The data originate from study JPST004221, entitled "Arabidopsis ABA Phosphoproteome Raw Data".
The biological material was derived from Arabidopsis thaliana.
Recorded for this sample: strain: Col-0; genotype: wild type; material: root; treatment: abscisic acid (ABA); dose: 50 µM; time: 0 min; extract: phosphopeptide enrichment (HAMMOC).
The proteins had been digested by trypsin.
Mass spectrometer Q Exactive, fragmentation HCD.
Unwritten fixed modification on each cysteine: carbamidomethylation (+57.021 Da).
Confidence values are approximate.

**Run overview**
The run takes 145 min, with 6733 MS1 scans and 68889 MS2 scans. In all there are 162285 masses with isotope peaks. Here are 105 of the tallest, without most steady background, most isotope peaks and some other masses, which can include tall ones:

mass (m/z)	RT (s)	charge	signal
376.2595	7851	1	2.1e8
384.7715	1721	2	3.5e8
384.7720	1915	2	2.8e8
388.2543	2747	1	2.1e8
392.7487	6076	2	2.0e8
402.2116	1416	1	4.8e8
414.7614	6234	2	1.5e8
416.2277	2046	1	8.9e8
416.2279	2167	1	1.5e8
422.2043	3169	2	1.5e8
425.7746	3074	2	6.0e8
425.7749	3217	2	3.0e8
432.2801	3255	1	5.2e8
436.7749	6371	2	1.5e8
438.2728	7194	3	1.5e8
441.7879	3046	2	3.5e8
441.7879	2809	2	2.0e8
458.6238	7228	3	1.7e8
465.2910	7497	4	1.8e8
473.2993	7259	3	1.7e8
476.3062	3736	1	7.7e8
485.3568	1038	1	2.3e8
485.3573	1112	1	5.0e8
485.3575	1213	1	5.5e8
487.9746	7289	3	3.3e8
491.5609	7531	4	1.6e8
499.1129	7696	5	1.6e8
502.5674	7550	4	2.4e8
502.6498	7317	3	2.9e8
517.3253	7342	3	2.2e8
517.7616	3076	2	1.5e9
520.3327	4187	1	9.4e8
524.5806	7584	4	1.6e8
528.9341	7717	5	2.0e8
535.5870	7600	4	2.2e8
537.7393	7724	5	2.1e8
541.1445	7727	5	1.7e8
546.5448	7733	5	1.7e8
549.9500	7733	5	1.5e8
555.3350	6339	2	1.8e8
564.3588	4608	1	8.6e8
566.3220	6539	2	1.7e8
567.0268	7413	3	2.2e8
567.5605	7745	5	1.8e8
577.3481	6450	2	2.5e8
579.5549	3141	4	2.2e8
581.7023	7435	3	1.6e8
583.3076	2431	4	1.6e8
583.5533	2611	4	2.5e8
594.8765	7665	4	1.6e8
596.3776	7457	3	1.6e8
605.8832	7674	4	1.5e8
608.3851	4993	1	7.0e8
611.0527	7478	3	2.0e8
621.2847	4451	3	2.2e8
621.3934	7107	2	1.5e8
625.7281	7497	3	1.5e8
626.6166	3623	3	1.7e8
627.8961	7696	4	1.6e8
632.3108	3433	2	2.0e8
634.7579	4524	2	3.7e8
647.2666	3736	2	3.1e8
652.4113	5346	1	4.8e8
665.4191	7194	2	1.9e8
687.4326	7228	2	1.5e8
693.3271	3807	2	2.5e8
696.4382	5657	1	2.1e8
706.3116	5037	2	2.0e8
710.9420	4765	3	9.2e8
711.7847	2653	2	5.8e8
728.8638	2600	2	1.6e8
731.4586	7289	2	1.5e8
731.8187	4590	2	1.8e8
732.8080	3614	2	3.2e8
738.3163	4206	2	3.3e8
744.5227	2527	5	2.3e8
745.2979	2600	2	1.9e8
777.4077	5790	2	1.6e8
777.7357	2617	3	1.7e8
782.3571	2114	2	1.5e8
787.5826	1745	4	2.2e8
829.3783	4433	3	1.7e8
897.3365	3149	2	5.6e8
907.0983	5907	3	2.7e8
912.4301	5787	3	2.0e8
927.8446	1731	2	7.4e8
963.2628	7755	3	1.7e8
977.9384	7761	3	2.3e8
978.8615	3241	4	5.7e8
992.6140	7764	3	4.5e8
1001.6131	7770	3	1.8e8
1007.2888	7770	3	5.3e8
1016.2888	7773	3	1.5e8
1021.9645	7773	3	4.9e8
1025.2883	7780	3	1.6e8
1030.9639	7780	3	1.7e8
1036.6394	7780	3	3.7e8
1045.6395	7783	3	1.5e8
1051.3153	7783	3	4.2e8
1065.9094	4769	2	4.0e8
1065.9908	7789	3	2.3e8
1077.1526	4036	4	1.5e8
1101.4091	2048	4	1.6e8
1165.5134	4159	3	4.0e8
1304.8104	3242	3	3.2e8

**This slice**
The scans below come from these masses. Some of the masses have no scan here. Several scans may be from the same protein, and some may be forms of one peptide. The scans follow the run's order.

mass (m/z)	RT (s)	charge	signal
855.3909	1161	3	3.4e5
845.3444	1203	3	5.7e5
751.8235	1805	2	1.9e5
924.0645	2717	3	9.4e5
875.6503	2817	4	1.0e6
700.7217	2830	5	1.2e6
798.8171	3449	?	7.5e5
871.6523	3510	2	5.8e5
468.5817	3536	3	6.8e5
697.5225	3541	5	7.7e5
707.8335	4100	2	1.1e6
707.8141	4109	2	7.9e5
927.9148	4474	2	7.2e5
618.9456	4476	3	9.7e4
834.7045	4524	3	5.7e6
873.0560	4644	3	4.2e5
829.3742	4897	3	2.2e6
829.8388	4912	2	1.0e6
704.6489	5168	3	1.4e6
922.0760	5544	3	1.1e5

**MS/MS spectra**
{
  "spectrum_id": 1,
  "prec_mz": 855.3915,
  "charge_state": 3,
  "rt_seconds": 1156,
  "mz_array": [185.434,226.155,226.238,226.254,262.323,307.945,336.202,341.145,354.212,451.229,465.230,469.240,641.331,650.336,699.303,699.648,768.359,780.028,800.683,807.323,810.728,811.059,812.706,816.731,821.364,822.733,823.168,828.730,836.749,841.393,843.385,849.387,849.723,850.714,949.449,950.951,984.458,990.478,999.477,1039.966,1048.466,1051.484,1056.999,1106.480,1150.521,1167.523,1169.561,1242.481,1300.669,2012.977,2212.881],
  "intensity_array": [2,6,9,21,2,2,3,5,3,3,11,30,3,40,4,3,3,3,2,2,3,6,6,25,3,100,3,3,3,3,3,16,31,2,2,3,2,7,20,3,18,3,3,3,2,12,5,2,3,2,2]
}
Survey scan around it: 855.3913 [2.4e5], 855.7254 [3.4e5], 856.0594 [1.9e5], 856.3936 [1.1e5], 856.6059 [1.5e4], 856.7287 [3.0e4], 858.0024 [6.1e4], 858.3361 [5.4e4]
Marked peaks:
465.230 → y5
821.364 → y9
949.449 → y10
650.336 → y13^2
1048.466 → y21^2
226.155 → b2
354.212 → b3
469.240 → b4
641.331 → y13-H2O^2
950.951 → y20-H3PO4^2
999.477 → y21-H3PO4^2
1039.966 → y21-NH3^2
1056.999 → y22-H3PO4^2
1169.561 → y24-H3PO4^2
336.202 → b3-H2O
451.229 → b4-H2O
1167.523 → b12-H3PO4
822.733 → precursor-H3PO4^3
849.387 → precursor-H2O^3
849.723 → precursor-NH3^3
341.145 → internal PQD
ID: KPQDPPSSSSSS[Phospho]PPRKPSGDGSSSK [0.50]; or KPQDPPS[Phospho]SSSSSPPRKPSGDGSSSK [0.10]; or KPQDPPSSSS[Phospho]SSPPRKPSGDGSSSK [0.10]; or KPQDPPSS[Phospho]SSSSPPRKPSGDGSSSK [0.10]
The site of the modification is ambiguous.
Source protein: Transmembrane protein (Q9FG69), if the peptide is right

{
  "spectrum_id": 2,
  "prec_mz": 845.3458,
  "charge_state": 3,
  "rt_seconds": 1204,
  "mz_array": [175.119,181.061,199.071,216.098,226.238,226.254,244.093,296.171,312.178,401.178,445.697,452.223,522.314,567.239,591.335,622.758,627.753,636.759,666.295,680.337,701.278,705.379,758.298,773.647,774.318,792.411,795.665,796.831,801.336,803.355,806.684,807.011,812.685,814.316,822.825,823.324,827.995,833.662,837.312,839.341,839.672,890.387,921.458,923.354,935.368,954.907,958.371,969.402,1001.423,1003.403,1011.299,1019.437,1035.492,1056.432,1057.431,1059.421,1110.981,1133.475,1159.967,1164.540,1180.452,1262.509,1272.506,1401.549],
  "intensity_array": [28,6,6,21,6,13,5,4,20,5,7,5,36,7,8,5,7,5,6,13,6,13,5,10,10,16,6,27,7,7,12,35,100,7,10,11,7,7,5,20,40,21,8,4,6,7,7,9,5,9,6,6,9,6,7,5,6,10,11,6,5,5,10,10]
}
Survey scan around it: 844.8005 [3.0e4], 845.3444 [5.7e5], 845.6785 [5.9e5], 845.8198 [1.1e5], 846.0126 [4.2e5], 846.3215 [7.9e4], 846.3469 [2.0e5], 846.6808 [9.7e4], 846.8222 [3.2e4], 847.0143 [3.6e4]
Marked peaks:
175.119 → y1
312.178 → y2
522.314 → y4
803.355 → y6
890.387 → y7
445.697 → y7^2
1019.437 → y8
1133.475 → y9
567.239 → y9^2
1262.509 → y10
1003.403 → y17^2
1159.967 → y20^2
773.647 → y20^3
216.098 → b2
401.178 → b4
666.295 → b6
969.402 → b9
1056.432 → b10
1272.506 → b12
636.759 → b12^2
1401.549 → b13
701.278 → b13^2
758.298 → b14^2
822.825 → b15^2
923.354 → b17^2
1180.452 → b21^2
591.335 → y5-H3PO4
296.171 → y5-H3PO4^2
705.379 → y6-H3PO4
792.411 → y7-H3PO4
921.458 → y8-H3PO4
1001.423 → y8-H2O
1035.492 → y9-H3PO4
1164.540 → y10-H3PO4
622.758 → y10-H2O^2
1110.981 → y20-H3PO4^2
199.071 → b2-NH3
627.753 → b12-H2O^2
812.685 → precursor-H3PO4^3
839.341 → precursor-H2O^3
839.672 → precursor-NH3^3
244.093 → internal EN
823.324 → b15^2 M+1
1057.431 → b10 M+1
ID: SQGQQHSSESSEENESNS[Phospho]PLHR [0.99]
Source protein: AT-hook motif nuclear-localized protein 13 (AHL13, Q940I0)

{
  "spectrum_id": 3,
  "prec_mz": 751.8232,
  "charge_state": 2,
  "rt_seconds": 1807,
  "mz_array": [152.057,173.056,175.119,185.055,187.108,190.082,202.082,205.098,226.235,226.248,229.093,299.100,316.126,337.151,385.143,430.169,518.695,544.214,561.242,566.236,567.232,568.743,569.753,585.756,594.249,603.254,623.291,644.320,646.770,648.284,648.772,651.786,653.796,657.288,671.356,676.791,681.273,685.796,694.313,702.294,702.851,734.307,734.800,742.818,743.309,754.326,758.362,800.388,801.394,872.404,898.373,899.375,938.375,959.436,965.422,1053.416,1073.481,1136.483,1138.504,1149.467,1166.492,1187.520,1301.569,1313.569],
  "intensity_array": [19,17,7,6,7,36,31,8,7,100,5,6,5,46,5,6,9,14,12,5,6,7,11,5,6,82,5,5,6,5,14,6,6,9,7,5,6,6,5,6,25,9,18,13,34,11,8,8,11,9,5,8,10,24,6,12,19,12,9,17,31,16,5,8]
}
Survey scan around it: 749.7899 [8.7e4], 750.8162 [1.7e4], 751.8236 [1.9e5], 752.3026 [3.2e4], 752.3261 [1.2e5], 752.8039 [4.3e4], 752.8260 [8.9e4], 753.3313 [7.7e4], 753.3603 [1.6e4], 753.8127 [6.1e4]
Marked peaks:
190.082 → y2
337.151 → y3
644.320 → y6
758.362 → y7
872.404 → y8
959.436 → y9
1073.481 → y10
1187.520 → y11
1301.569 → y12
202.082 → b2
316.126 → b3
430.169 → b4
544.214 → b5
1053.416 → b10
1166.492 → b11
1313.569 → b12
657.288 → b12^2
685.796 → b13^2
173.056 → y2-NH3
585.756 → y11-NH3^2
185.055 → b2-NH3
299.100 → b3-NH3
518.695 → b10-NH3^2
1149.467 → b11-NH3
648.284 → b12-H2O^2
648.772 → b12-NH3^2
676.791 → b13-H2O^2
1138.504 → a11
742.818 → precursor-H2O^2
743.309 → precursor-NH3^2
205.098 → internal FG
229.093 → internal NN
ID: SNNNNSNNHGIFGN [0.99]
Source protein: AT-hook motif nuclear-localized protein 13 (AHL13, Q940I0)

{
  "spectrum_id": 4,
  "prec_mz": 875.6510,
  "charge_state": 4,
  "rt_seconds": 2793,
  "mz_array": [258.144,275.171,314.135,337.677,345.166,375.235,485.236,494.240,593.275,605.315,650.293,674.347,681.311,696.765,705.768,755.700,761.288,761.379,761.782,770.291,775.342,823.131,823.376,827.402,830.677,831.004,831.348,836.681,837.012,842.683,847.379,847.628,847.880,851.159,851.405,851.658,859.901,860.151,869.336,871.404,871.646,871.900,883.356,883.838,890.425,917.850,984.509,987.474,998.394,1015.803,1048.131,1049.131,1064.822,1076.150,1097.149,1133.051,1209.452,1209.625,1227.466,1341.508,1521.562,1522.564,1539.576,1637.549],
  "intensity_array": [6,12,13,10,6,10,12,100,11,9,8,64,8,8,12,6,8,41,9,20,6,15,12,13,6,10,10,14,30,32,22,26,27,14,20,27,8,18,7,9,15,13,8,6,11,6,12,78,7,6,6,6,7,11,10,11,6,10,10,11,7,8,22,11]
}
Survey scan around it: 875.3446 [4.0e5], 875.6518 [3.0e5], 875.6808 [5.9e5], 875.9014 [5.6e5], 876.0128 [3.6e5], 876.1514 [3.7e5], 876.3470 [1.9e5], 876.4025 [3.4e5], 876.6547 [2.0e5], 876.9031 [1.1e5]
Marked peaks:
275.171 → y2
984.509 → y8
1209.625 → y10
605.315 → y10^2
1133.051 → y18^2
755.700 → y18^3
1048.131 → y26^3
1097.149 → y27^3
847.379 → y28^4
258.144 → y2-NH3
775.342 → b8-H3PO4
851.159 → precursor-H3PO4^4
847.628 → y28^4 M+1
847.880 → y28^4 M+2
851.405 → precursor-H3PO4^4 M+1
851.658 → precursor-H3PO4^4 M+2
ID: LPFGGSM[Oxidation]S[Phospho]PHQPQQHQYHHPQPQQQIDQK [0.60]; or LPFGGSM[Oxidation]SPHQPQQHQY[Phospho]HHPQPQQQIDQK [0.15]; or LPFGGS[Phospho]M[Oxidation]SPHQPQQHQYHHPQPQQQIDQK [0.15]
The site of the modification is ambiguous.
Source protein: AT-hook motif nuclear-localized protein 13 (AHL13, Q940I0)

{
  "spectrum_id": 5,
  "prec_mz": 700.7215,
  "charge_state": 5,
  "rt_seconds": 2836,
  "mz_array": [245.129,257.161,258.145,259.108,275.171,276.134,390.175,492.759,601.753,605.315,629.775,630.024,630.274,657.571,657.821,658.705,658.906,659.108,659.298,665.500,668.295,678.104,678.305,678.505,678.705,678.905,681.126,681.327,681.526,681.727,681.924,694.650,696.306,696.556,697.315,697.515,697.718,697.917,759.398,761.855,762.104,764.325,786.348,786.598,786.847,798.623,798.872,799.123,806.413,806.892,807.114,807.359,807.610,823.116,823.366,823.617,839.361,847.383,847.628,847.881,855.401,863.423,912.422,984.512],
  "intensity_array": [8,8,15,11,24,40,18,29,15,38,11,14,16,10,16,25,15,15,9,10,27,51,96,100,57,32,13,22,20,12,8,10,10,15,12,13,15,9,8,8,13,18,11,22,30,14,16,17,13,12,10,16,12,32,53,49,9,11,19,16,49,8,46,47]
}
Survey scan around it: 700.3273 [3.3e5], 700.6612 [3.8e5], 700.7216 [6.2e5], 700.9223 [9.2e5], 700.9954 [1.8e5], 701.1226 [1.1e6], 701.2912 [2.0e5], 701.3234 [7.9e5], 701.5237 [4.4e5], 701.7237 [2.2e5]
Marked peaks:
275.171 → y2
759.398 → y6
984.512 → y8
492.759 → y8^2
605.315 → y10^2
678.104 → y28^5
764.325 → b19^3
839.361 → b21^3
257.161 → y2-H2O
258.145 → y2-NH3
681.126 → precursor-H3PO4^5
697.315 → precursor-NH3^5
678.305 → y28^5 M+1
678.505 → y28^5 M+2
678.705 → y28^5 M+3
681.327 → precursor-H3PO4^5 M+1
681.526 → precursor-H3PO4^5 M+2
681.727 → precursor-H3PO4^5 M+3
697.515 → precursor-NH3^5 M+1
697.718 → precursor-NH3^5 M+2
697.917 → precursor-NH3^5 M+3
ID: LPFGGSM[Oxidation]S[Phospho]PHQPQQHQYHHPQPQQQIDQK [0.30]; or LPFGGSM[Oxidation]SPHQPQQHQY[Phospho]HHPQPQQQIDQK [0.25]; or LPFGGS[Phospho]M[Oxidation]SPHQPQQHQYHHPQPQQQIDQK [0.10]
The site of the modification is ambiguous.
Source protein: AT-hook motif nuclear-localized protein 13 (AHL13, Q940I0), if the peptide is right

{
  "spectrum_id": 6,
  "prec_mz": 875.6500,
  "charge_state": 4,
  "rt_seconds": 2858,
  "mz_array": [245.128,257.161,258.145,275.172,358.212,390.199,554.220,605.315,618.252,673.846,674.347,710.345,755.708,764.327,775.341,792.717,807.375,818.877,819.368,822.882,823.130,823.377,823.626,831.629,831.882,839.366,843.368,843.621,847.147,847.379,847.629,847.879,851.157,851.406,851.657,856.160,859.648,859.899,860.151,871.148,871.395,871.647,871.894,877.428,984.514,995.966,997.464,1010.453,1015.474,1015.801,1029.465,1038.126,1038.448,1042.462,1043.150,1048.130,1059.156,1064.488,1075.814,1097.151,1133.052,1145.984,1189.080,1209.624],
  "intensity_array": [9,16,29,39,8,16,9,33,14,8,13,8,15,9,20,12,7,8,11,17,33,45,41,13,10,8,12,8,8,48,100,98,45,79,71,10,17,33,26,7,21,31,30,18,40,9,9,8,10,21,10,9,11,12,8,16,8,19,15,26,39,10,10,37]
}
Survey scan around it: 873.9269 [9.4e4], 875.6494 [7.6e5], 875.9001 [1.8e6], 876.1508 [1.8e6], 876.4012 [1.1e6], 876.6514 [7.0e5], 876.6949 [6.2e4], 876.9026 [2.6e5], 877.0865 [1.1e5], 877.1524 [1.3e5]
Marked peaks:
275.172 → y2
390.199 → y3
984.514 → y8
1209.624 → y10
605.315 → y10^2
673.846 → y11^2
1133.052 → y18^2
755.708 → y18^3
1048.130 → y26^3
1097.151 → y27^3
847.379 → y28^4
358.212 → b3
554.220 → b10^2
618.252 → b11^2
1145.984 → b19^2
764.327 → b19^3
839.366 → b21^3
1075.814 → b27^3
257.161 → y2-H2O
258.145 → y2-NH3
775.341 → b8-H3PO4
851.157 → precursor-H3PO4^4
859.648 → precursor-CH4SO^4
871.148 → precursor-H2O^4
871.395 → precursor-NH3^4
710.345 → internal PQQQID
847.629 → y28^4 M+1
847.879 → y28^4 M+2
851.406 → precursor-H3PO4^4 M+1
851.657 → precursor-H3PO4^4 M+2
859.899 → precursor-CH4SO^4 M+1
860.151 → precursor-CH4SO^4 M+2
871.647 → precursor-NH3^4 M+1
871.894 → precursor-NH3^4 M+2
ID: LPFGGSM[Oxidation]S[Phospho]PHQPQQHQYHHPQPQQQIDQK [0.70]; or LPFGGS[Phospho]M[Oxidation]SPHQPQQHQYHHPQPQQQIDQK [0.20]
The site of the modification is ambiguous.
Source protein: AT-hook motif nuclear-localized protein 13 (AHL13, Q940I0)

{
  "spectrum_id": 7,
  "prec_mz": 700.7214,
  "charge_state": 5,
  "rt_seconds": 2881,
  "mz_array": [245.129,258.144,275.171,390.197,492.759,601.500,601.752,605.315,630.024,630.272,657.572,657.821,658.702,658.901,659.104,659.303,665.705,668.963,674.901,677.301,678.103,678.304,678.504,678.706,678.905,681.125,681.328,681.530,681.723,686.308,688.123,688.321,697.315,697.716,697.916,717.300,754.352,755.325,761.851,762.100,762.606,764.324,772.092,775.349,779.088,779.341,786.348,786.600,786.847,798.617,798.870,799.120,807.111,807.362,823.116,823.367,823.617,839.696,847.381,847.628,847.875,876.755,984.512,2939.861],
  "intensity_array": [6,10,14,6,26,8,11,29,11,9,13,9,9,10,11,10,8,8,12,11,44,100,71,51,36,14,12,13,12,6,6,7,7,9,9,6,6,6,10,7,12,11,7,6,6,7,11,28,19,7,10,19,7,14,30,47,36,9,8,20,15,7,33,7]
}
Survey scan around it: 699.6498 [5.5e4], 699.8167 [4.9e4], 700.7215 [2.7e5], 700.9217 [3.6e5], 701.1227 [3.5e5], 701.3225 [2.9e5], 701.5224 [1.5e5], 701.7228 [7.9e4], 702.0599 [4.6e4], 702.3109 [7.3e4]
Marked peaks:
275.171 → y2
390.197 → y3
984.512 → y8
492.759 → y8^2
605.315 → y10^2
678.103 → y28^5
764.324 → b19^3
258.144 → y2-NH3
775.349 → b8-H2O
681.125 → precursor-H3PO4^5
697.315 → precursor-NH3^5
678.304 → y28^5 M+1
678.504 → y28^5 M+2
678.706 → y28^5 M+3
681.328 → precursor-H3PO4^5 M+1
681.530 → precursor-H3PO4^5 M+2
ID: LPFGGSM[Oxidation]SPHQPQQHQY[Phospho]HHPQPQQQIDQK [0.30]; or LPFGGSM[Oxidation]S[Phospho]PHQPQQHQYHHPQPQQQIDQK [0.25]; or LPFGGS[Phospho]M[Oxidation]SPHQPQQHQYHHPQPQQQIDQK [0.05]
The site of the modification is ambiguous.
Source protein: AT-hook motif nuclear-localized protein 13 (AHL13, Q940I0), if the peptide is right

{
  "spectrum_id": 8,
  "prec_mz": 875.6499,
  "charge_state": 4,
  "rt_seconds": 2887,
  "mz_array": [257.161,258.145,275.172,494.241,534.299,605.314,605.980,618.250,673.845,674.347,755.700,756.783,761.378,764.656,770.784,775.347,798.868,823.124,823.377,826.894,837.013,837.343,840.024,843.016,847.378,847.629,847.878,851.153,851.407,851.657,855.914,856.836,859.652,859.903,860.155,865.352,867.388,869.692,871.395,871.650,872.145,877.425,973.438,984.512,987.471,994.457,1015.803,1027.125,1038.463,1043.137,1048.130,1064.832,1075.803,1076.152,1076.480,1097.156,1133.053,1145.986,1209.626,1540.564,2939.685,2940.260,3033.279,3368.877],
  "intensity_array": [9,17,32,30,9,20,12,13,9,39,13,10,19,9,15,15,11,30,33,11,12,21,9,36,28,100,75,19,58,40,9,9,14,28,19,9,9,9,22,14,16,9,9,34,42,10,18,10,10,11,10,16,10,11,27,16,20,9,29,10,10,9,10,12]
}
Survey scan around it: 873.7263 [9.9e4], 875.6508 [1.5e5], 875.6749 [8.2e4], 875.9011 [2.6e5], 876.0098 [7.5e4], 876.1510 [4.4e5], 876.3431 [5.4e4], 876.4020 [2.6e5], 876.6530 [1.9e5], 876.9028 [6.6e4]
Marked peaks:
275.172 → y2
984.512 → y8
1209.626 → y10
605.314 → y10^2
673.845 → y11^2
1133.053 → y18^2
755.700 → y18^3
1048.130 → y26^3
1097.156 → y27^3
847.378 → y28^4
618.250 → b11^2
1145.986 → b19^2
1075.803 → b27^3
257.161 → y2-H2O
258.145 → y2-NH3
775.347 → b8-H3PO4
851.153 → precursor-H3PO4^4
859.652 → precursor-CH4SO^4
871.395 → precursor-NH3^4
847.629 → y28^4 M+1
847.878 → y28^4 M+2
851.407 → precursor-H3PO4^4 M+1
851.657 → precursor-H3PO4^4 M+2
859.903 → precursor-CH4SO^4 M+1
860.155 → precursor-CH4SO^4 M+2
871.650 → precursor-NH3^4 M+1
ID: LPFGGSM[Oxidation]S[Phospho]PHQPQQHQYHHPQPQQQIDQK [0.65]; or LPFGGS[Phospho]M[Oxidation]SPHQPQQHQYHHPQPQQQIDQK [0.20]
The site of the modification is ambiguous.
Source protein: AT-hook motif nuclear-localized protein 13 (AHL13, Q940I0)

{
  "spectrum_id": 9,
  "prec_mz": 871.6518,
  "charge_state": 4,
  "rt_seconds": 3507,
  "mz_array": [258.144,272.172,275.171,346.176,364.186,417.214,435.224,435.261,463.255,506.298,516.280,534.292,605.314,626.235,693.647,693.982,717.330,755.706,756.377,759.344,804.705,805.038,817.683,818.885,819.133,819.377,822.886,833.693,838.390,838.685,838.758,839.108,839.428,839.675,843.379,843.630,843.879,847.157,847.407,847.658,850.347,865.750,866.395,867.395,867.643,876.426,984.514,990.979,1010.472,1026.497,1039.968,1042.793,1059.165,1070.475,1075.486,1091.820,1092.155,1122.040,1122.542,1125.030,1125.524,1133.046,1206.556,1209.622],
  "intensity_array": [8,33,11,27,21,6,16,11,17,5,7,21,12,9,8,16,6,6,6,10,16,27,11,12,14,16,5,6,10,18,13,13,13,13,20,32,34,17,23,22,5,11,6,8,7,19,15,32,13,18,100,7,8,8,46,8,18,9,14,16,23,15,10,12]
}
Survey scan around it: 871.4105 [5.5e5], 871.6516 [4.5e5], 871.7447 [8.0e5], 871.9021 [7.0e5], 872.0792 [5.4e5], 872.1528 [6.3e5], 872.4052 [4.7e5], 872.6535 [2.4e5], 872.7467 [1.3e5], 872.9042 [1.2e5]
Marked peaks:
275.171 → y2
984.514 → y8
1209.622 → y10
605.314 → y10^2
1133.046 → y18^2
755.706 → y18^3
876.426 → y21^3
1042.793 → y26^3
1091.820 → y27^3
843.379 → y28^4
1070.475 → b27^3
258.144 → y2-NH3
435.224 → y7-H2O^2
759.344 → b8-H3PO4
847.157 → precursor-H3PO4^4
867.395 → precursor-NH3^4
843.630 → y28^4 M+1
843.879 → y28^4 M+2
847.407 → precursor-H3PO4^4 M+1
847.658 → precursor-H3PO4^4 M+2
867.643 → precursor-NH3^4 M+1
1092.155 → y27^3 M+1
ID: LPFGGSMS[Phospho]PHQPQQHQYHHPQPQQQIDQK [0.70]; or LPFGGS[Phospho]MSPHQPQQHQYHHPQPQQQIDQK [0.20]
The site of the modification is ambiguous.
Source protein: AT-hook motif nuclear-localized protein 13 (AHL13, Q940I0)

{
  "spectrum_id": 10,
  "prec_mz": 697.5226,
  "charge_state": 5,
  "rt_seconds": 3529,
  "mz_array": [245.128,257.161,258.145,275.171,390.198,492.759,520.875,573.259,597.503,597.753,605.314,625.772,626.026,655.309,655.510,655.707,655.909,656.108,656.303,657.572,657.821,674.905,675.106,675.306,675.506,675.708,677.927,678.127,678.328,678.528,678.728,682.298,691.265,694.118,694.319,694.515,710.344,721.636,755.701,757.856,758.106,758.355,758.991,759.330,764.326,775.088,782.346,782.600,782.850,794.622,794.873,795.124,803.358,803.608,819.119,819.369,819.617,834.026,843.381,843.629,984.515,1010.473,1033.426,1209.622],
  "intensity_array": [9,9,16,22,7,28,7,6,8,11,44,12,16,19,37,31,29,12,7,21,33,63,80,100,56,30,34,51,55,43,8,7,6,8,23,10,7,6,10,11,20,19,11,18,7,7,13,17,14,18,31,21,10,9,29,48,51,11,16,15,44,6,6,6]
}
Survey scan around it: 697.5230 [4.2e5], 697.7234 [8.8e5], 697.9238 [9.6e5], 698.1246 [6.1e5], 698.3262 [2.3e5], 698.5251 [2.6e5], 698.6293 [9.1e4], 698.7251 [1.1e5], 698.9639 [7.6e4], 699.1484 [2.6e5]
Marked peaks:
275.171 → y2
390.198 → y3
984.515 → y8
492.759 → y8^2
1209.622 → y10
605.314 → y10^2
755.701 → y18^3
674.905 → y28^5
758.991 → b19^3
834.026 → b21^3
257.161 → y2-H2O
258.145 → y2-NH3
677.927 → precursor-H3PO4^5
694.118 → precursor-NH3^5
675.106 → y28^5 M+1
675.306 → y28^5 M+2
675.506 → y28^5 M+3
678.127 → precursor-H3PO4^5 M+1
678.328 → precursor-H3PO4^5 M+2
678.528 → precursor-H3PO4^5 M+3
694.319 → precursor-NH3^5 M+1
694.515 → precursor-NH3^5 M+2
759.330 → b19^3 M+1
ID: LPFGGSMS[Phospho]PHQPQQHQYHHPQPQQQIDQK [0.35]; or LPFGGSMSPHQPQQHQY[Phospho]HHPQPQQQIDQK [0.15]; or LPFGGS[Phospho]MSPHQPQQHQYHHPQPQQQIDQK [0.10]
The site of the modification is ambiguous.
Source protein: AT-hook motif nuclear-localized protein 13 (AHL13, Q940I0), if the peptide is right

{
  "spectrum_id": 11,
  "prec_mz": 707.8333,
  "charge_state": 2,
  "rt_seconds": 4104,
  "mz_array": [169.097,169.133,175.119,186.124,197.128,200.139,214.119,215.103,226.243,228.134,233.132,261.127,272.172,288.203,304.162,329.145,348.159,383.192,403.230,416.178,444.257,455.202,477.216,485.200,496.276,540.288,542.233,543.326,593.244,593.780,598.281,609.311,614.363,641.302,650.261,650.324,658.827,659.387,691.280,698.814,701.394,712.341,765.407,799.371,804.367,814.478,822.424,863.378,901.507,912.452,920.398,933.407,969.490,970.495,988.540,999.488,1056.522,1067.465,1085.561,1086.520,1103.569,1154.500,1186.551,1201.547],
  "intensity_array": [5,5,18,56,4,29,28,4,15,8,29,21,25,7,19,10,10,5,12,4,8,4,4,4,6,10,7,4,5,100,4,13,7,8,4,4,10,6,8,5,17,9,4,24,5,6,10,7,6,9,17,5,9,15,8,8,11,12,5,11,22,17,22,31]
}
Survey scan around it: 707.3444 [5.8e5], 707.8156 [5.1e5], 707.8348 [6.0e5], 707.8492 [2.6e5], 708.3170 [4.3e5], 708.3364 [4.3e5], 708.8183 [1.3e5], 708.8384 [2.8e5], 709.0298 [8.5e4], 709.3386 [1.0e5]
Marked peaks:
175.119 → y1
288.203 → y2
455.202 → y3
542.233 → y4
641.302 → y5
712.341 → y6
799.371 → y7
912.452 → y8
999.488 → y9
1086.520 → y10
1201.547 → y11
214.119 → b2
329.145 → b3
416.178 → b4
444.257 → y4-H3PO4
543.326 → y5-H3PO4
614.363 → y6-H3PO4
348.159 → y6-NH3^2
701.394 → y7-H3PO4
814.478 → y8-H3PO4
901.507 → y9-H3PO4
988.540 → y10-H3PO4
1103.569 → y11-H3PO4
485.200 → b5-H2O
598.281 → b6-H2O
186.124 → a2
215.103 → internal VD
ID: NVDSSLSAVSS[Phospho]LR [0.90]; or NVDSSLSAVS[Phospho]SLR [0.10]
The site of the modification is ambiguous.
Source protein: Transmembrane protein (Q9FG69)

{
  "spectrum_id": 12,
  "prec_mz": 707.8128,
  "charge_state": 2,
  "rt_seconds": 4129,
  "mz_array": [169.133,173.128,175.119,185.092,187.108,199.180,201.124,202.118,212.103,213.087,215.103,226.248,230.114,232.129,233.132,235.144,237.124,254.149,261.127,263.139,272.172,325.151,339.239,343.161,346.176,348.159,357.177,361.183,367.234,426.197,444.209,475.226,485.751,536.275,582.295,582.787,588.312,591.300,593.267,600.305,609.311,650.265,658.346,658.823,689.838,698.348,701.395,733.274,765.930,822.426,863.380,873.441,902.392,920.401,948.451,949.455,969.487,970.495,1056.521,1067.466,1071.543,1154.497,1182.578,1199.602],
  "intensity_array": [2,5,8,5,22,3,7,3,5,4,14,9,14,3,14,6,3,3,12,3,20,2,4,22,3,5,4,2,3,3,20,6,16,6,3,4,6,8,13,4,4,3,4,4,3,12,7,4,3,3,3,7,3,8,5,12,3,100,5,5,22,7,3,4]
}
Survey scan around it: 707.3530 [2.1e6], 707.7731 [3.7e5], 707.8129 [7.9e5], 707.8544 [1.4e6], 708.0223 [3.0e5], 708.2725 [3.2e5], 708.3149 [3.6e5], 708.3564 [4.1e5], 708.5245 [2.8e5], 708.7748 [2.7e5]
Marked peaks:
175.119 → y1
272.172 → y2
650.265 → y6
863.380 → y9
920.401 → y10
1067.466 → y11
1154.497 → y12
261.127 → b2
348.159 → b3
609.311 → y7-H3PO4
822.426 → y10-H3PO4
902.392 → y10-H2O
969.487 → y11-H3PO4
1056.521 → y12-H3PO4
233.132 → a2
658.823 → precursor-H3PO4^2
212.103 → internal GGP
ID: M[Oxidation]LSFGGVGGPGS[Phospho]PR [0.99]
Source protein: AT-hook motif nuclear-localized protein 13 (AHL13, Q940I0)

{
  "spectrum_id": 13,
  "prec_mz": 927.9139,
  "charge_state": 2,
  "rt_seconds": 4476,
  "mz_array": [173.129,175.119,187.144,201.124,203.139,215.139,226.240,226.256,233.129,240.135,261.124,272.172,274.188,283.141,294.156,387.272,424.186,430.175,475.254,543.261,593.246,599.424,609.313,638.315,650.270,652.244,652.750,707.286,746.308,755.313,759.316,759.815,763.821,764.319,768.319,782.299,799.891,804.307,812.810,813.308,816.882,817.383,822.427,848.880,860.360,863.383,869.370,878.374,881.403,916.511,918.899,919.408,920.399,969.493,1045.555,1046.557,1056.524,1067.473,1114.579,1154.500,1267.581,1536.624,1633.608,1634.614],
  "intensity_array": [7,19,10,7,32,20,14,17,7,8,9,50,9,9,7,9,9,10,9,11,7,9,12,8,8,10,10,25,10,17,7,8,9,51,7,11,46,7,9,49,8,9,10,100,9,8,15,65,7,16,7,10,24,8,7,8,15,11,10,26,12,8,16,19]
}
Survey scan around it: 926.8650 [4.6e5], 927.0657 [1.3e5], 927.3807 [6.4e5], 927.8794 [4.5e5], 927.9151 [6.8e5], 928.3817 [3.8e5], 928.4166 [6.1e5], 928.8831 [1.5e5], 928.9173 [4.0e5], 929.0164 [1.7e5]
Relative to scan 12, the neutral mass is about 440.20 Da heavier. The peaks in common include that scan's y1, y2, y6, y9, y10, y11 and y12.
Marked peaks:
175.119 → y1
272.172 → y2
593.246 → y5
650.270 → y6
707.286 → y7
863.383 → y9
920.399 → y10
1067.473 → y11
1154.500 → y12
1267.581 → y13
848.880 → y17^2
609.313 → y7-H3PO4
822.427 → y10-H3PO4
969.493 → y11-H3PO4
1056.524 → y12-H3PO4
799.891 → y17-H3PO4^2
816.882 → y17-CH4SO^2
424.186 → b5-NH3
918.899 → precursor-H2O^2
919.408 → precursor-NH3^2
240.135 → internal APA
283.141 → internal PAN
430.175 → internal PANM[Oxidation]
543.261 → internal PANM[Oxidation]L
817.383 → y17-CH4SO^2 M+1
ID: SAPANM[Oxidation]LSFGGVGGPGS[Phospho]PR [0.99]
Source protein: AT-hook motif nuclear-localized protein 13 (AHL13, Q940I0)

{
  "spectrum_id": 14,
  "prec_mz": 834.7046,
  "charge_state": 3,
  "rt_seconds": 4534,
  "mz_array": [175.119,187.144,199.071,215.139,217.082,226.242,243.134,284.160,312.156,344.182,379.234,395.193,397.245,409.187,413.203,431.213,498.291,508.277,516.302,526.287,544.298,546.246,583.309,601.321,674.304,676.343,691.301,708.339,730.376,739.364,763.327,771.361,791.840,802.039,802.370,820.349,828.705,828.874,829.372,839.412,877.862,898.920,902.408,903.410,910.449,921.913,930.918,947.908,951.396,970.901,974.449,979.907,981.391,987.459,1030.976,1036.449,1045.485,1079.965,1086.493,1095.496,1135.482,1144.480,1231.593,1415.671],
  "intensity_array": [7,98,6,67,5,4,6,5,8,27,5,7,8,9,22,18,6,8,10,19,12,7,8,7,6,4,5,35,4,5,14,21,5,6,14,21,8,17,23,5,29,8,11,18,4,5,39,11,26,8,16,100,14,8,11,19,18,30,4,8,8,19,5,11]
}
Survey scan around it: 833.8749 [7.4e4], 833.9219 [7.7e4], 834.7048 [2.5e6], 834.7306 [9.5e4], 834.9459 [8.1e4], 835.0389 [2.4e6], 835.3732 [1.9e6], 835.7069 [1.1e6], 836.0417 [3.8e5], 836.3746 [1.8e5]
Marked peaks:
175.119 → y1
409.187 → y3
546.246 → y4
674.304 → y5
802.370 → y6
903.410 → y7
974.449 → y8
1045.485 → y9
1231.593 → y11
1415.671 → y13
708.339 → y13^2
791.840 → y14^2
820.349 → y15^2
877.862 → y16^2
951.396 → y17^2
979.907 → y18^2
1036.449 → y19^2
1079.965 → y20^2
1144.480 → y21^2
763.327 → y21^3
215.139 → b2
344.182 → b3
431.213 → b4
544.298 → b5
601.321 → b6
839.412 → y7-CH4SO
910.449 → y8-CH4SO
676.343 → y13-CH4SO^2
771.361 → y15-H3PO4^2
828.874 → y16-H3PO4^2
930.918 → y18-H3PO4^2
947.908 → y18-CH4SO^2
970.901 → y18-H2O^2
987.459 → y19-H3PO4^2
1030.976 → y20-H3PO4^2
1095.496 → y21-H3PO4^2
1135.482 → y21-H2O^2
413.203 → b4-H2O
526.287 → b5-H2O
583.309 → b6-H2O
730.376 → b7-H2O
187.144 → a2
516.302 → a5
802.039 → precursor-H3PO4^3
828.705 → precursor-H2O^3
199.071 → internal ES-H2O
217.082 → internal ES
243.134 → internal LE
829.372 → y16-H3PO4^2 M+1
ID: TLESLGFDGS[Phospho]PSSVAATQQHSM[Oxidation]R [0.99]
Source protein: AT-hook motif nuclear-localized protein 13 (AHL13, Q940I0)

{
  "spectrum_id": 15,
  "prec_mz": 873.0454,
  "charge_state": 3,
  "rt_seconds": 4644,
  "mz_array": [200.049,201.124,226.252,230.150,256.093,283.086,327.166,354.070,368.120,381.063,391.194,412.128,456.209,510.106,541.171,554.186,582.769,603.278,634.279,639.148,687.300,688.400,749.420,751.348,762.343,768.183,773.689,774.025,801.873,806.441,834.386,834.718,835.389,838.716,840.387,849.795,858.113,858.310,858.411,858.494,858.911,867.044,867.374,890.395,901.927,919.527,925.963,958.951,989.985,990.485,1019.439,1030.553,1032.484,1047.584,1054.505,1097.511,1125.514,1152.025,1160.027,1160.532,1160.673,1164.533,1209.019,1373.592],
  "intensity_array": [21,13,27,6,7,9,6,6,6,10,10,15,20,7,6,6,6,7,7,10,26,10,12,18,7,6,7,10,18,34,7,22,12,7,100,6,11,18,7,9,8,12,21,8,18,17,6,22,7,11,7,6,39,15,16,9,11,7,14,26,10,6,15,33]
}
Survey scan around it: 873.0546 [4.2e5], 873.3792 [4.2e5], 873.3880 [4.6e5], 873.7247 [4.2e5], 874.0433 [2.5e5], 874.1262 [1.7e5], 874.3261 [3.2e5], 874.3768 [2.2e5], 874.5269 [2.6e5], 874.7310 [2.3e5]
Marked peaks:
391.194 → y3
634.279 → y5
762.343 → y6
890.395 → y7
1019.439 → y8
1373.592 → y11
687.300 → y11^2
751.348 → y12^2
801.873 → y13^2
858.411 → y14^2
901.927 → y15^2
958.951 → y16^2
1032.484 → y17^2
1125.514 → y19^2
1209.019 → y20^2
201.124 → b2
368.120 → b3
554.186 → b5
1160.027 → y20-H3PO4^2
327.166 → b4-H3PO4
456.209 → b5-H3PO4
603.278 → b6-H3PO4
840.387 → precursor-H3PO4^3
867.044 → precursor-H2O^3
867.374 → precursor-NH3^3
230.150 → internal TK
354.070 → internal S[Phospho]GE
858.911 → y14^2 M+1
1160.532 → y20-H3PO4^2 M+1
ID: SIS[Phospho]GEFNSLTKPEQEQQQDSER [0.90]
Source protein: Anoctamin-like protein At1g73020 (At1g73020, A0MFS9)

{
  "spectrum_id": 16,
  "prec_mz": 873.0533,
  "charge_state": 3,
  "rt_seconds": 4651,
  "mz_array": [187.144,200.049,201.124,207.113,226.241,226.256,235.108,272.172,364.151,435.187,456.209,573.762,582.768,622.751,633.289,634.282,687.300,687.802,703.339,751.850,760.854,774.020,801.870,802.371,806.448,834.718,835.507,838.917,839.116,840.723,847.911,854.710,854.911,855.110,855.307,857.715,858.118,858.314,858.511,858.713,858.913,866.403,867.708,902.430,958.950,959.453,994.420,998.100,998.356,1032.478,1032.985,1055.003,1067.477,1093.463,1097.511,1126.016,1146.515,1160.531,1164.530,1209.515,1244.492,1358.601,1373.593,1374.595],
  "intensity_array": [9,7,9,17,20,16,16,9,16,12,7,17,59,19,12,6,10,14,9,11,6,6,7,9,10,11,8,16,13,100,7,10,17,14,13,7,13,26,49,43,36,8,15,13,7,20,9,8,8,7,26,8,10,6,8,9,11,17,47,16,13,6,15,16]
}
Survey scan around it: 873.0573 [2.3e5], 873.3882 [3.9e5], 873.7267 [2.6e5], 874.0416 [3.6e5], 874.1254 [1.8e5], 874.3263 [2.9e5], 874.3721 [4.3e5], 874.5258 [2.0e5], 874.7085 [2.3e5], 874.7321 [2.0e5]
The same precursor as scan 15 and at about the same time. Shared peaks include scan 15's b2, y5, y11, y11^2, y13^2, y16^2 and y17^2.
Marked peaks:
634.282 → y5
1373.593 → y11
687.300 → y11^2
801.870 → y13^2
958.950 → y16^2
1032.478 → y17^2
201.124 → b2
456.209 → b5-H3PO4
687.802 → y11^2 M+1
802.371 → y13^2 M+1
1374.595 → y11 M+1
ID: SIS[Phospho]GEFNSLTKPEQEQQQDSER [0.55]; or S[Phospho]ISGEFNSLTKPEQEQQQDSER [0.35]
The site of the modification is ambiguous.
Source protein: Anoctamin-like protein At1g73020 (At1g73020, A0MFS9)

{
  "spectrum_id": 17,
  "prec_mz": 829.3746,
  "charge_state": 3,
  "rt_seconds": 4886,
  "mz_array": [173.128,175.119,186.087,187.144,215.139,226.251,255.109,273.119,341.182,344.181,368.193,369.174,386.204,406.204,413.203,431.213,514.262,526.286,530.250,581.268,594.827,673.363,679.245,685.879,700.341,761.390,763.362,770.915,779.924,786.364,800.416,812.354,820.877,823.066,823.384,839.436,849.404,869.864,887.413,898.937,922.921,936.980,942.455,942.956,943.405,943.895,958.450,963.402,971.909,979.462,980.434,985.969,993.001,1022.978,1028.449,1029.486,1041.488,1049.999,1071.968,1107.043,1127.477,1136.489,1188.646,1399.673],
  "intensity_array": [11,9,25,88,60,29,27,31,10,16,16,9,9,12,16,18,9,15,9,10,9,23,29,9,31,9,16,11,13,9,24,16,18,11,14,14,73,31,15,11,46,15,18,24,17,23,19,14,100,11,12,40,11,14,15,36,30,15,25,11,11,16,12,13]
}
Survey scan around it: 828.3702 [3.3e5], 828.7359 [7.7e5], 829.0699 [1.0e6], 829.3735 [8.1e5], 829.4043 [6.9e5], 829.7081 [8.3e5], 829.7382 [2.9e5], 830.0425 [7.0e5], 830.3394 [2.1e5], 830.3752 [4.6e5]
Relative to scan 14, this peptide measures about 15.99 Da lighter. Shared peaks include scan 14's b2, b3, b4 and y1. Shifted by that mass: scan 14's y4 to 530.250, y6 to 786.364, y7 to 887.413, y8 to 958.450, y9 to 1029.486.
Marked peaks:
175.119 → y1
530.250 → y4
786.364 → y6
887.413 → y7
958.450 → y8
1029.486 → y9
1399.673 → y13
700.341 → y13^2
812.354 → y15^2
869.864 → y16^2
943.405 → y17^2
971.909 → y18^2
1028.449 → y19^2
1071.968 → y20^2
1136.489 → y21^2
215.139 → b2
344.181 → b3
431.213 → b4
763.362 → y15-H3PO4^2
820.877 → y16-H3PO4^2
922.921 → y18-H3PO4^2
963.402 → y18-NH3^2
979.462 → y19-H3PO4^2
1022.978 → y20-H3PO4^2
1127.477 → y21-H2O^2
413.203 → b4-H2O
526.286 → b5-H2O
187.144 → a2
ID: TLESLGFDGS[Phospho]PSSVAATQQHSMR [0.99]
Source protein: AT-hook motif nuclear-localized protein 13 (AHL13, Q940I0)

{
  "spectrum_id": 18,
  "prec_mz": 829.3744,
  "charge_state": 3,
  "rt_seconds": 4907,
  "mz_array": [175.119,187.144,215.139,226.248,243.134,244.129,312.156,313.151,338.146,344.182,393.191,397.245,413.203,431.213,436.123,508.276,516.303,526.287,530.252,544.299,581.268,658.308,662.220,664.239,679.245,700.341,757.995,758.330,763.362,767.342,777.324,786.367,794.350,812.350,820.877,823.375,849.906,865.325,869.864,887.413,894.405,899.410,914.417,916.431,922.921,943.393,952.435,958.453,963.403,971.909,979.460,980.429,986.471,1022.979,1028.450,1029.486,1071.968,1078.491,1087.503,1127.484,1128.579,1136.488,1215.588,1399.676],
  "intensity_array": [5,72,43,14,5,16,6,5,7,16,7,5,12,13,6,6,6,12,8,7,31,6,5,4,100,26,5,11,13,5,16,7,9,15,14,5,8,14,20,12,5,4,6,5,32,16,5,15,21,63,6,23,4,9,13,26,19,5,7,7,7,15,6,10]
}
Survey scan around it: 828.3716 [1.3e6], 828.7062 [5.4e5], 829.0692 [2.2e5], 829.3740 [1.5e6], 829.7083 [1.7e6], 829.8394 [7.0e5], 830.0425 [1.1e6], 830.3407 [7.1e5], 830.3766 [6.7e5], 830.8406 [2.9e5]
Same precursor as scan 17 and at about the same time. The peaks in common include scan 17's y13^2, y15^2, y16^2, y17^2, y18^2, y19^2, y20^2 and y21^2.
Marked peaks:
175.119 → y1
393.191 → y3
530.252 → y4
658.308 → y5
786.367 → y6
887.413 → y7
958.453 → y8
1029.486 → y9
1215.588 → y11
1399.676 → y13
700.341 → y13^2
812.350 → y15^2
869.864 → y16^2
943.393 → y17^2
971.909 → y18^2
1028.450 → y19^2
1071.968 → y20^2
1136.488 → y21^2
757.995 → y21^3
215.139 → b2
344.182 → b3
431.213 → b4
544.299 → b5
763.362 → y15-H3PO4^2
820.877 → y16-H3PO4^2
894.405 → y17-H3PO4^2
922.921 → y18-H3PO4^2
963.403 → y18-NH3^2
979.460 → y19-H3PO4^2
1022.979 → y20-H3PO4^2
1087.503 → y21-H3PO4^2
1127.484 → y21-H2O^2
413.203 → b4-H2O
526.287 → b5-H2O
187.144 → a2
516.303 → a5
823.375 → precursor-H2O^3
243.134 → internal LE
244.129 → internal AAT
758.330 → y21^3 M+1
ID: TLESLGFDGS[Phospho]PSSVAATQQHSMR [0.99]
Source protein: AT-hook motif nuclear-localized protein 13 (AHL13, Q940I0)

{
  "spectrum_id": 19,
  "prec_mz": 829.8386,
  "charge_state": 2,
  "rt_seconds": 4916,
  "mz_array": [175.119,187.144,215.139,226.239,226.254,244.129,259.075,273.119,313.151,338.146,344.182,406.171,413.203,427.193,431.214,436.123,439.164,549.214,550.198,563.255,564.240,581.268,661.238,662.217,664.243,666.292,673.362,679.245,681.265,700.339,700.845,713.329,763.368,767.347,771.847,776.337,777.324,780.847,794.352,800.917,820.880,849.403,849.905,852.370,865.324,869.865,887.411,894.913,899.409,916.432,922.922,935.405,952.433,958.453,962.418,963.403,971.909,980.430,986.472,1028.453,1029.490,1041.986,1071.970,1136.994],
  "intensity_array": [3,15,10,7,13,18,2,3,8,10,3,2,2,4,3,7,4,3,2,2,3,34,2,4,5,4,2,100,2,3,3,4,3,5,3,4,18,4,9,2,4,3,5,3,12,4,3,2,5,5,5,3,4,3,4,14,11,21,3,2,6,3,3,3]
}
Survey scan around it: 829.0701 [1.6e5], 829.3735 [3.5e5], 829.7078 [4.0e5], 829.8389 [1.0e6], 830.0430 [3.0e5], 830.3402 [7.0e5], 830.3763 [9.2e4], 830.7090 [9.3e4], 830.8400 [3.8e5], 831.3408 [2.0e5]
Marked peaks:
244.129 → y2
679.245 → y6
865.324 → y7
439.164 → b3
681.265 → b5
794.352 → b6
980.430 → b7
313.151 → y3-H3PO4
427.193 → y4-H3PO4
581.268 → y6-H3PO4
661.238 → y6-H2O
662.217 → y6-NH3
767.347 → y7-H3PO4
259.075 → b2-NH3
549.214 → b4-H2O
550.198 → b4-NH3
664.243 → b5-NH3
776.337 → b6-H2O
777.324 → b6-NH3
916.432 → b7-CH4SO
962.418 → b7-H2O
963.403 → b7-NH3
952.433 → a7
780.847 → precursor-H3PO4^2
406.171 → internal YQN
436.123 → internal PGNS[Phospho]
ID: QM[Oxidation]YQNLWPGNS[Phospho]PQ [0.99]
Source protein: AT-hook motif nuclear-localized protein 13 (AHL13, Q940I0)

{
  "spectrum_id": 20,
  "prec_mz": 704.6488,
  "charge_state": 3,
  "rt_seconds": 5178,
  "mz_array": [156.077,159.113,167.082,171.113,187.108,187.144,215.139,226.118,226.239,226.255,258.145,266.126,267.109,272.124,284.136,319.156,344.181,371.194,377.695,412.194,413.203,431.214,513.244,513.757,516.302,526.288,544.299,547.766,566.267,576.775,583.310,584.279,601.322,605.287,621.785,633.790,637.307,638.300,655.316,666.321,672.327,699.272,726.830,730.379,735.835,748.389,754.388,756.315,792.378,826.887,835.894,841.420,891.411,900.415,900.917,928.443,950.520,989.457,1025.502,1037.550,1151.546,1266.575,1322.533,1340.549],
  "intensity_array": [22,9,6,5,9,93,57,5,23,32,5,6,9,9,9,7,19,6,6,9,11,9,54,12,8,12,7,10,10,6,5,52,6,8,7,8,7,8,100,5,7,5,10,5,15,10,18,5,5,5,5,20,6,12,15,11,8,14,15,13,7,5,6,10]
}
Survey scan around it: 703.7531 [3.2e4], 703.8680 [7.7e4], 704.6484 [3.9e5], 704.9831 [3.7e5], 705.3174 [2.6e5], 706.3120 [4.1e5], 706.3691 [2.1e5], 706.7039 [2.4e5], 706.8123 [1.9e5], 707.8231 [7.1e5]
Compared with scan 18, the neutral mass is about 374.18 Da lighter. Recurring here: scan 18's b2, b3, b4 and b5. Shifted by that mass: that scan's y4 to 156.077 (y1 here), y5 to 284.136 (y2 here), y6 to 412.194 (y3 here), y7 to 513.244 (y4 here), y8 to 584.279 (y5 here).
Marked peaks:
156.077 → y1
284.136 → y2
412.194 → y3
513.244 → y4
584.279 → y5
655.316 → y6
754.388 → y7
377.695 → y7^2
841.420 → y8
928.443 → y9
1025.502 → y10
756.315 → y14^2
215.139 → b2
344.181 → b3
431.214 → b4
544.299 → b5
601.322 → b6
748.389 → b7
266.126 → y2-H2O
267.109 → y2-NH3
566.267 → y5-H2O
637.307 → y6-H2O
319.156 → y6-H2O^2
547.766 → y11-H3PO4^2
1151.546 → y12-H3PO4
1266.575 → y13-H3PO4
633.790 → y13-H3PO4^2
735.835 → y15-H3PO4^2
792.378 → y16-H3PO4^2
835.894 → y17-H3PO4^2
900.415 → y18-H3PO4^2
413.203 → b4-H2O
526.288 → b5-H2O
583.310 → b6-H2O
730.379 → b7-H2O
989.457 → b10-H3PO4
1340.549 → b13-H2O
187.144 → a2
516.302 → a5
159.113 → internal SV-CO
171.113 → internal LG
187.108 → internal SV
258.145 → internal SLG
272.124 → internal PSS
371.194 → internal PSSV
900.917 → y18-H3PO4^2 M+1
ID: TLESLGFDGS[Phospho]PSSVAATQQH [0.99]
Source protein: AT-hook motif nuclear-localized protein 13 (AHL13, Q940I0)

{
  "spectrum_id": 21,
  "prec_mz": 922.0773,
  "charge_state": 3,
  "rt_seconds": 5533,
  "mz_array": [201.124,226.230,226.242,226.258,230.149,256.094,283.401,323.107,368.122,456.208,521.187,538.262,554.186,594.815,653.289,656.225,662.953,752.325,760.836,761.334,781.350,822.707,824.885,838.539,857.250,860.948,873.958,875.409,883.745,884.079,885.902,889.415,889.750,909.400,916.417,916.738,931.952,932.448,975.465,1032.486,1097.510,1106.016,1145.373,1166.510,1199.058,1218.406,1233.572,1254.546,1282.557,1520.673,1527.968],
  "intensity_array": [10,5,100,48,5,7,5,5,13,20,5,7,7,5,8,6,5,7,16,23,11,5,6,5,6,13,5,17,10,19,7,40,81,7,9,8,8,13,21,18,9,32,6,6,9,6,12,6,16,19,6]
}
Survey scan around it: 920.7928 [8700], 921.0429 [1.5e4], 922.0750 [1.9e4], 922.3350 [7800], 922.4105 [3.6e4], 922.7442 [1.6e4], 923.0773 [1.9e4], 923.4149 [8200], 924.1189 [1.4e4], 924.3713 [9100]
Against scan 15, this peptide measures about 147.10 Da heavier. The peaks in common include that scan's b2, b3 and b5. Shifted by that mass, divided by the ion's charge: scan 15's y8 to 1166.510 (y9 here), y11 to 1520.673 (y12 here), y11^2 to 760.836 (y12^2 here), y12^2 to 824.885 (y13^2 here), y13^2 to 875.409 (y14^2 here).
Marked peaks:
538.262 → y4
653.289 → y5
781.350 → y6
909.400 → y7
1166.510 → y9
1520.673 → y12
760.836 → y12^2
824.885 → y13^2
875.409 → y14^2
931.952 → y15^2
975.465 → y16^2
1032.486 → y17^2
1106.016 → y18^2
1199.058 → y20^2
1282.557 → y21^2
201.124 → b2
368.122 → b3
554.186 → b5
752.325 → y12-NH3^2
1097.510 → y18-NH3^2
1233.572 → y21-H3PO4^2
456.208 → b5-H3PO4
889.415 → precursor-H3PO4^3
230.149 → internal TK
761.334 → y12^2 M+1
889.750 → precursor-H3PO4^3 M+1
932.448 → y15^2 M+1
ID: SIS[Phospho]GEFNSLTKPEQEQQQDSERF [0.99]
Source protein: Anoctamin-like protein At1g73020 (At1g73020, A0MFS9)

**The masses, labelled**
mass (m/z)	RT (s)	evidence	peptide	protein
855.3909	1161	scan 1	KPQDPPSSSSSS[Phospho]PPRKPSGDGSSSK (only a guess)	Transmembrane protein (Q9FG69), if the peptide is right
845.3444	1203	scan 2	SQGQQHSSESSEENESNS[Phospho]PLHR	AHL13
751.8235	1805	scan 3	SNNNNSNNHGIFGN	AHL13
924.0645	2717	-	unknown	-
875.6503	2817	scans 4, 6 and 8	LPFGGSM[Oxidation]S[Phospho]PHQPQQHQYHHPQPQQQIDQK (site uncertain)	AHL13
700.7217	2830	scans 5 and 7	LPFGGSM[Oxidation]SPHQPQQHQY[Phospho]HHPQPQQQIDQK (only a guess)	AHL13, if the peptide is right
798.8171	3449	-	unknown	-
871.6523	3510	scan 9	LPFGGSMS[Phospho]PHQPQQHQYHHPQPQQQIDQK (site uncertain)	AHL13
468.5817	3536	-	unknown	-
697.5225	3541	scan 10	LPFGGSMS[Phospho]PHQPQQHQYHHPQPQQQIDQK (only a guess)	AHL13, if the peptide is right
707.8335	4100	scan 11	NVDSSLSAVSS[Phospho]LR (site uncertain)	Transmembrane protein (Q9FG69)
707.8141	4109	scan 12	M[Oxidation]LSFGGVGGPGS[Phospho]PR	AHL13
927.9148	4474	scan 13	SAPANM[Oxidation]LSFGGVGGPGS[Phospho]PR	AHL13
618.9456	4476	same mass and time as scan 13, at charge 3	SAPANM[Oxidation]LSFGGVGGPGS[Phospho]PR	AHL13
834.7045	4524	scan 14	TLESLGFDGS[Phospho]PSSVAATQQHSM[Oxidation]R	AHL13
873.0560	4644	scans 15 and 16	SIS[Phospho]GEFNSLTKPEQEQQQDSER	At1g73020
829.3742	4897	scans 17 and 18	TLESLGFDGS[Phospho]PSSVAATQQHSMR	AHL13
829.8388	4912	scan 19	QM[Oxidation]YQNLWPGNS[Phospho]PQ	AHL13
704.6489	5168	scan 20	TLESLGFDGS[Phospho]PSSVAATQQH	AHL13
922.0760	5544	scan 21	SIS[Phospho]GEFNSLTKPEQEQQQDSERF	At1g73020

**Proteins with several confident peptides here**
- Scans 2, 3, 4, 6, 8, 9, 12, 13, 14, 17, 18, 19 and 20: 8 peptides of AT-hook motif nuclear-localized protein 13 (AHL13, Q940I0). These scans cover residues 71-122, 360-400, 402-415 and 427-439 of its 439 residues. Scans 5, 7 and 10 may belong here too.
- Scans 15, 16 and 21: 2 peptides of Anoctamin-like protein At1g73020 (At1g73020, A0MFS9). These scans cover residues 643-665 of its 665 residues.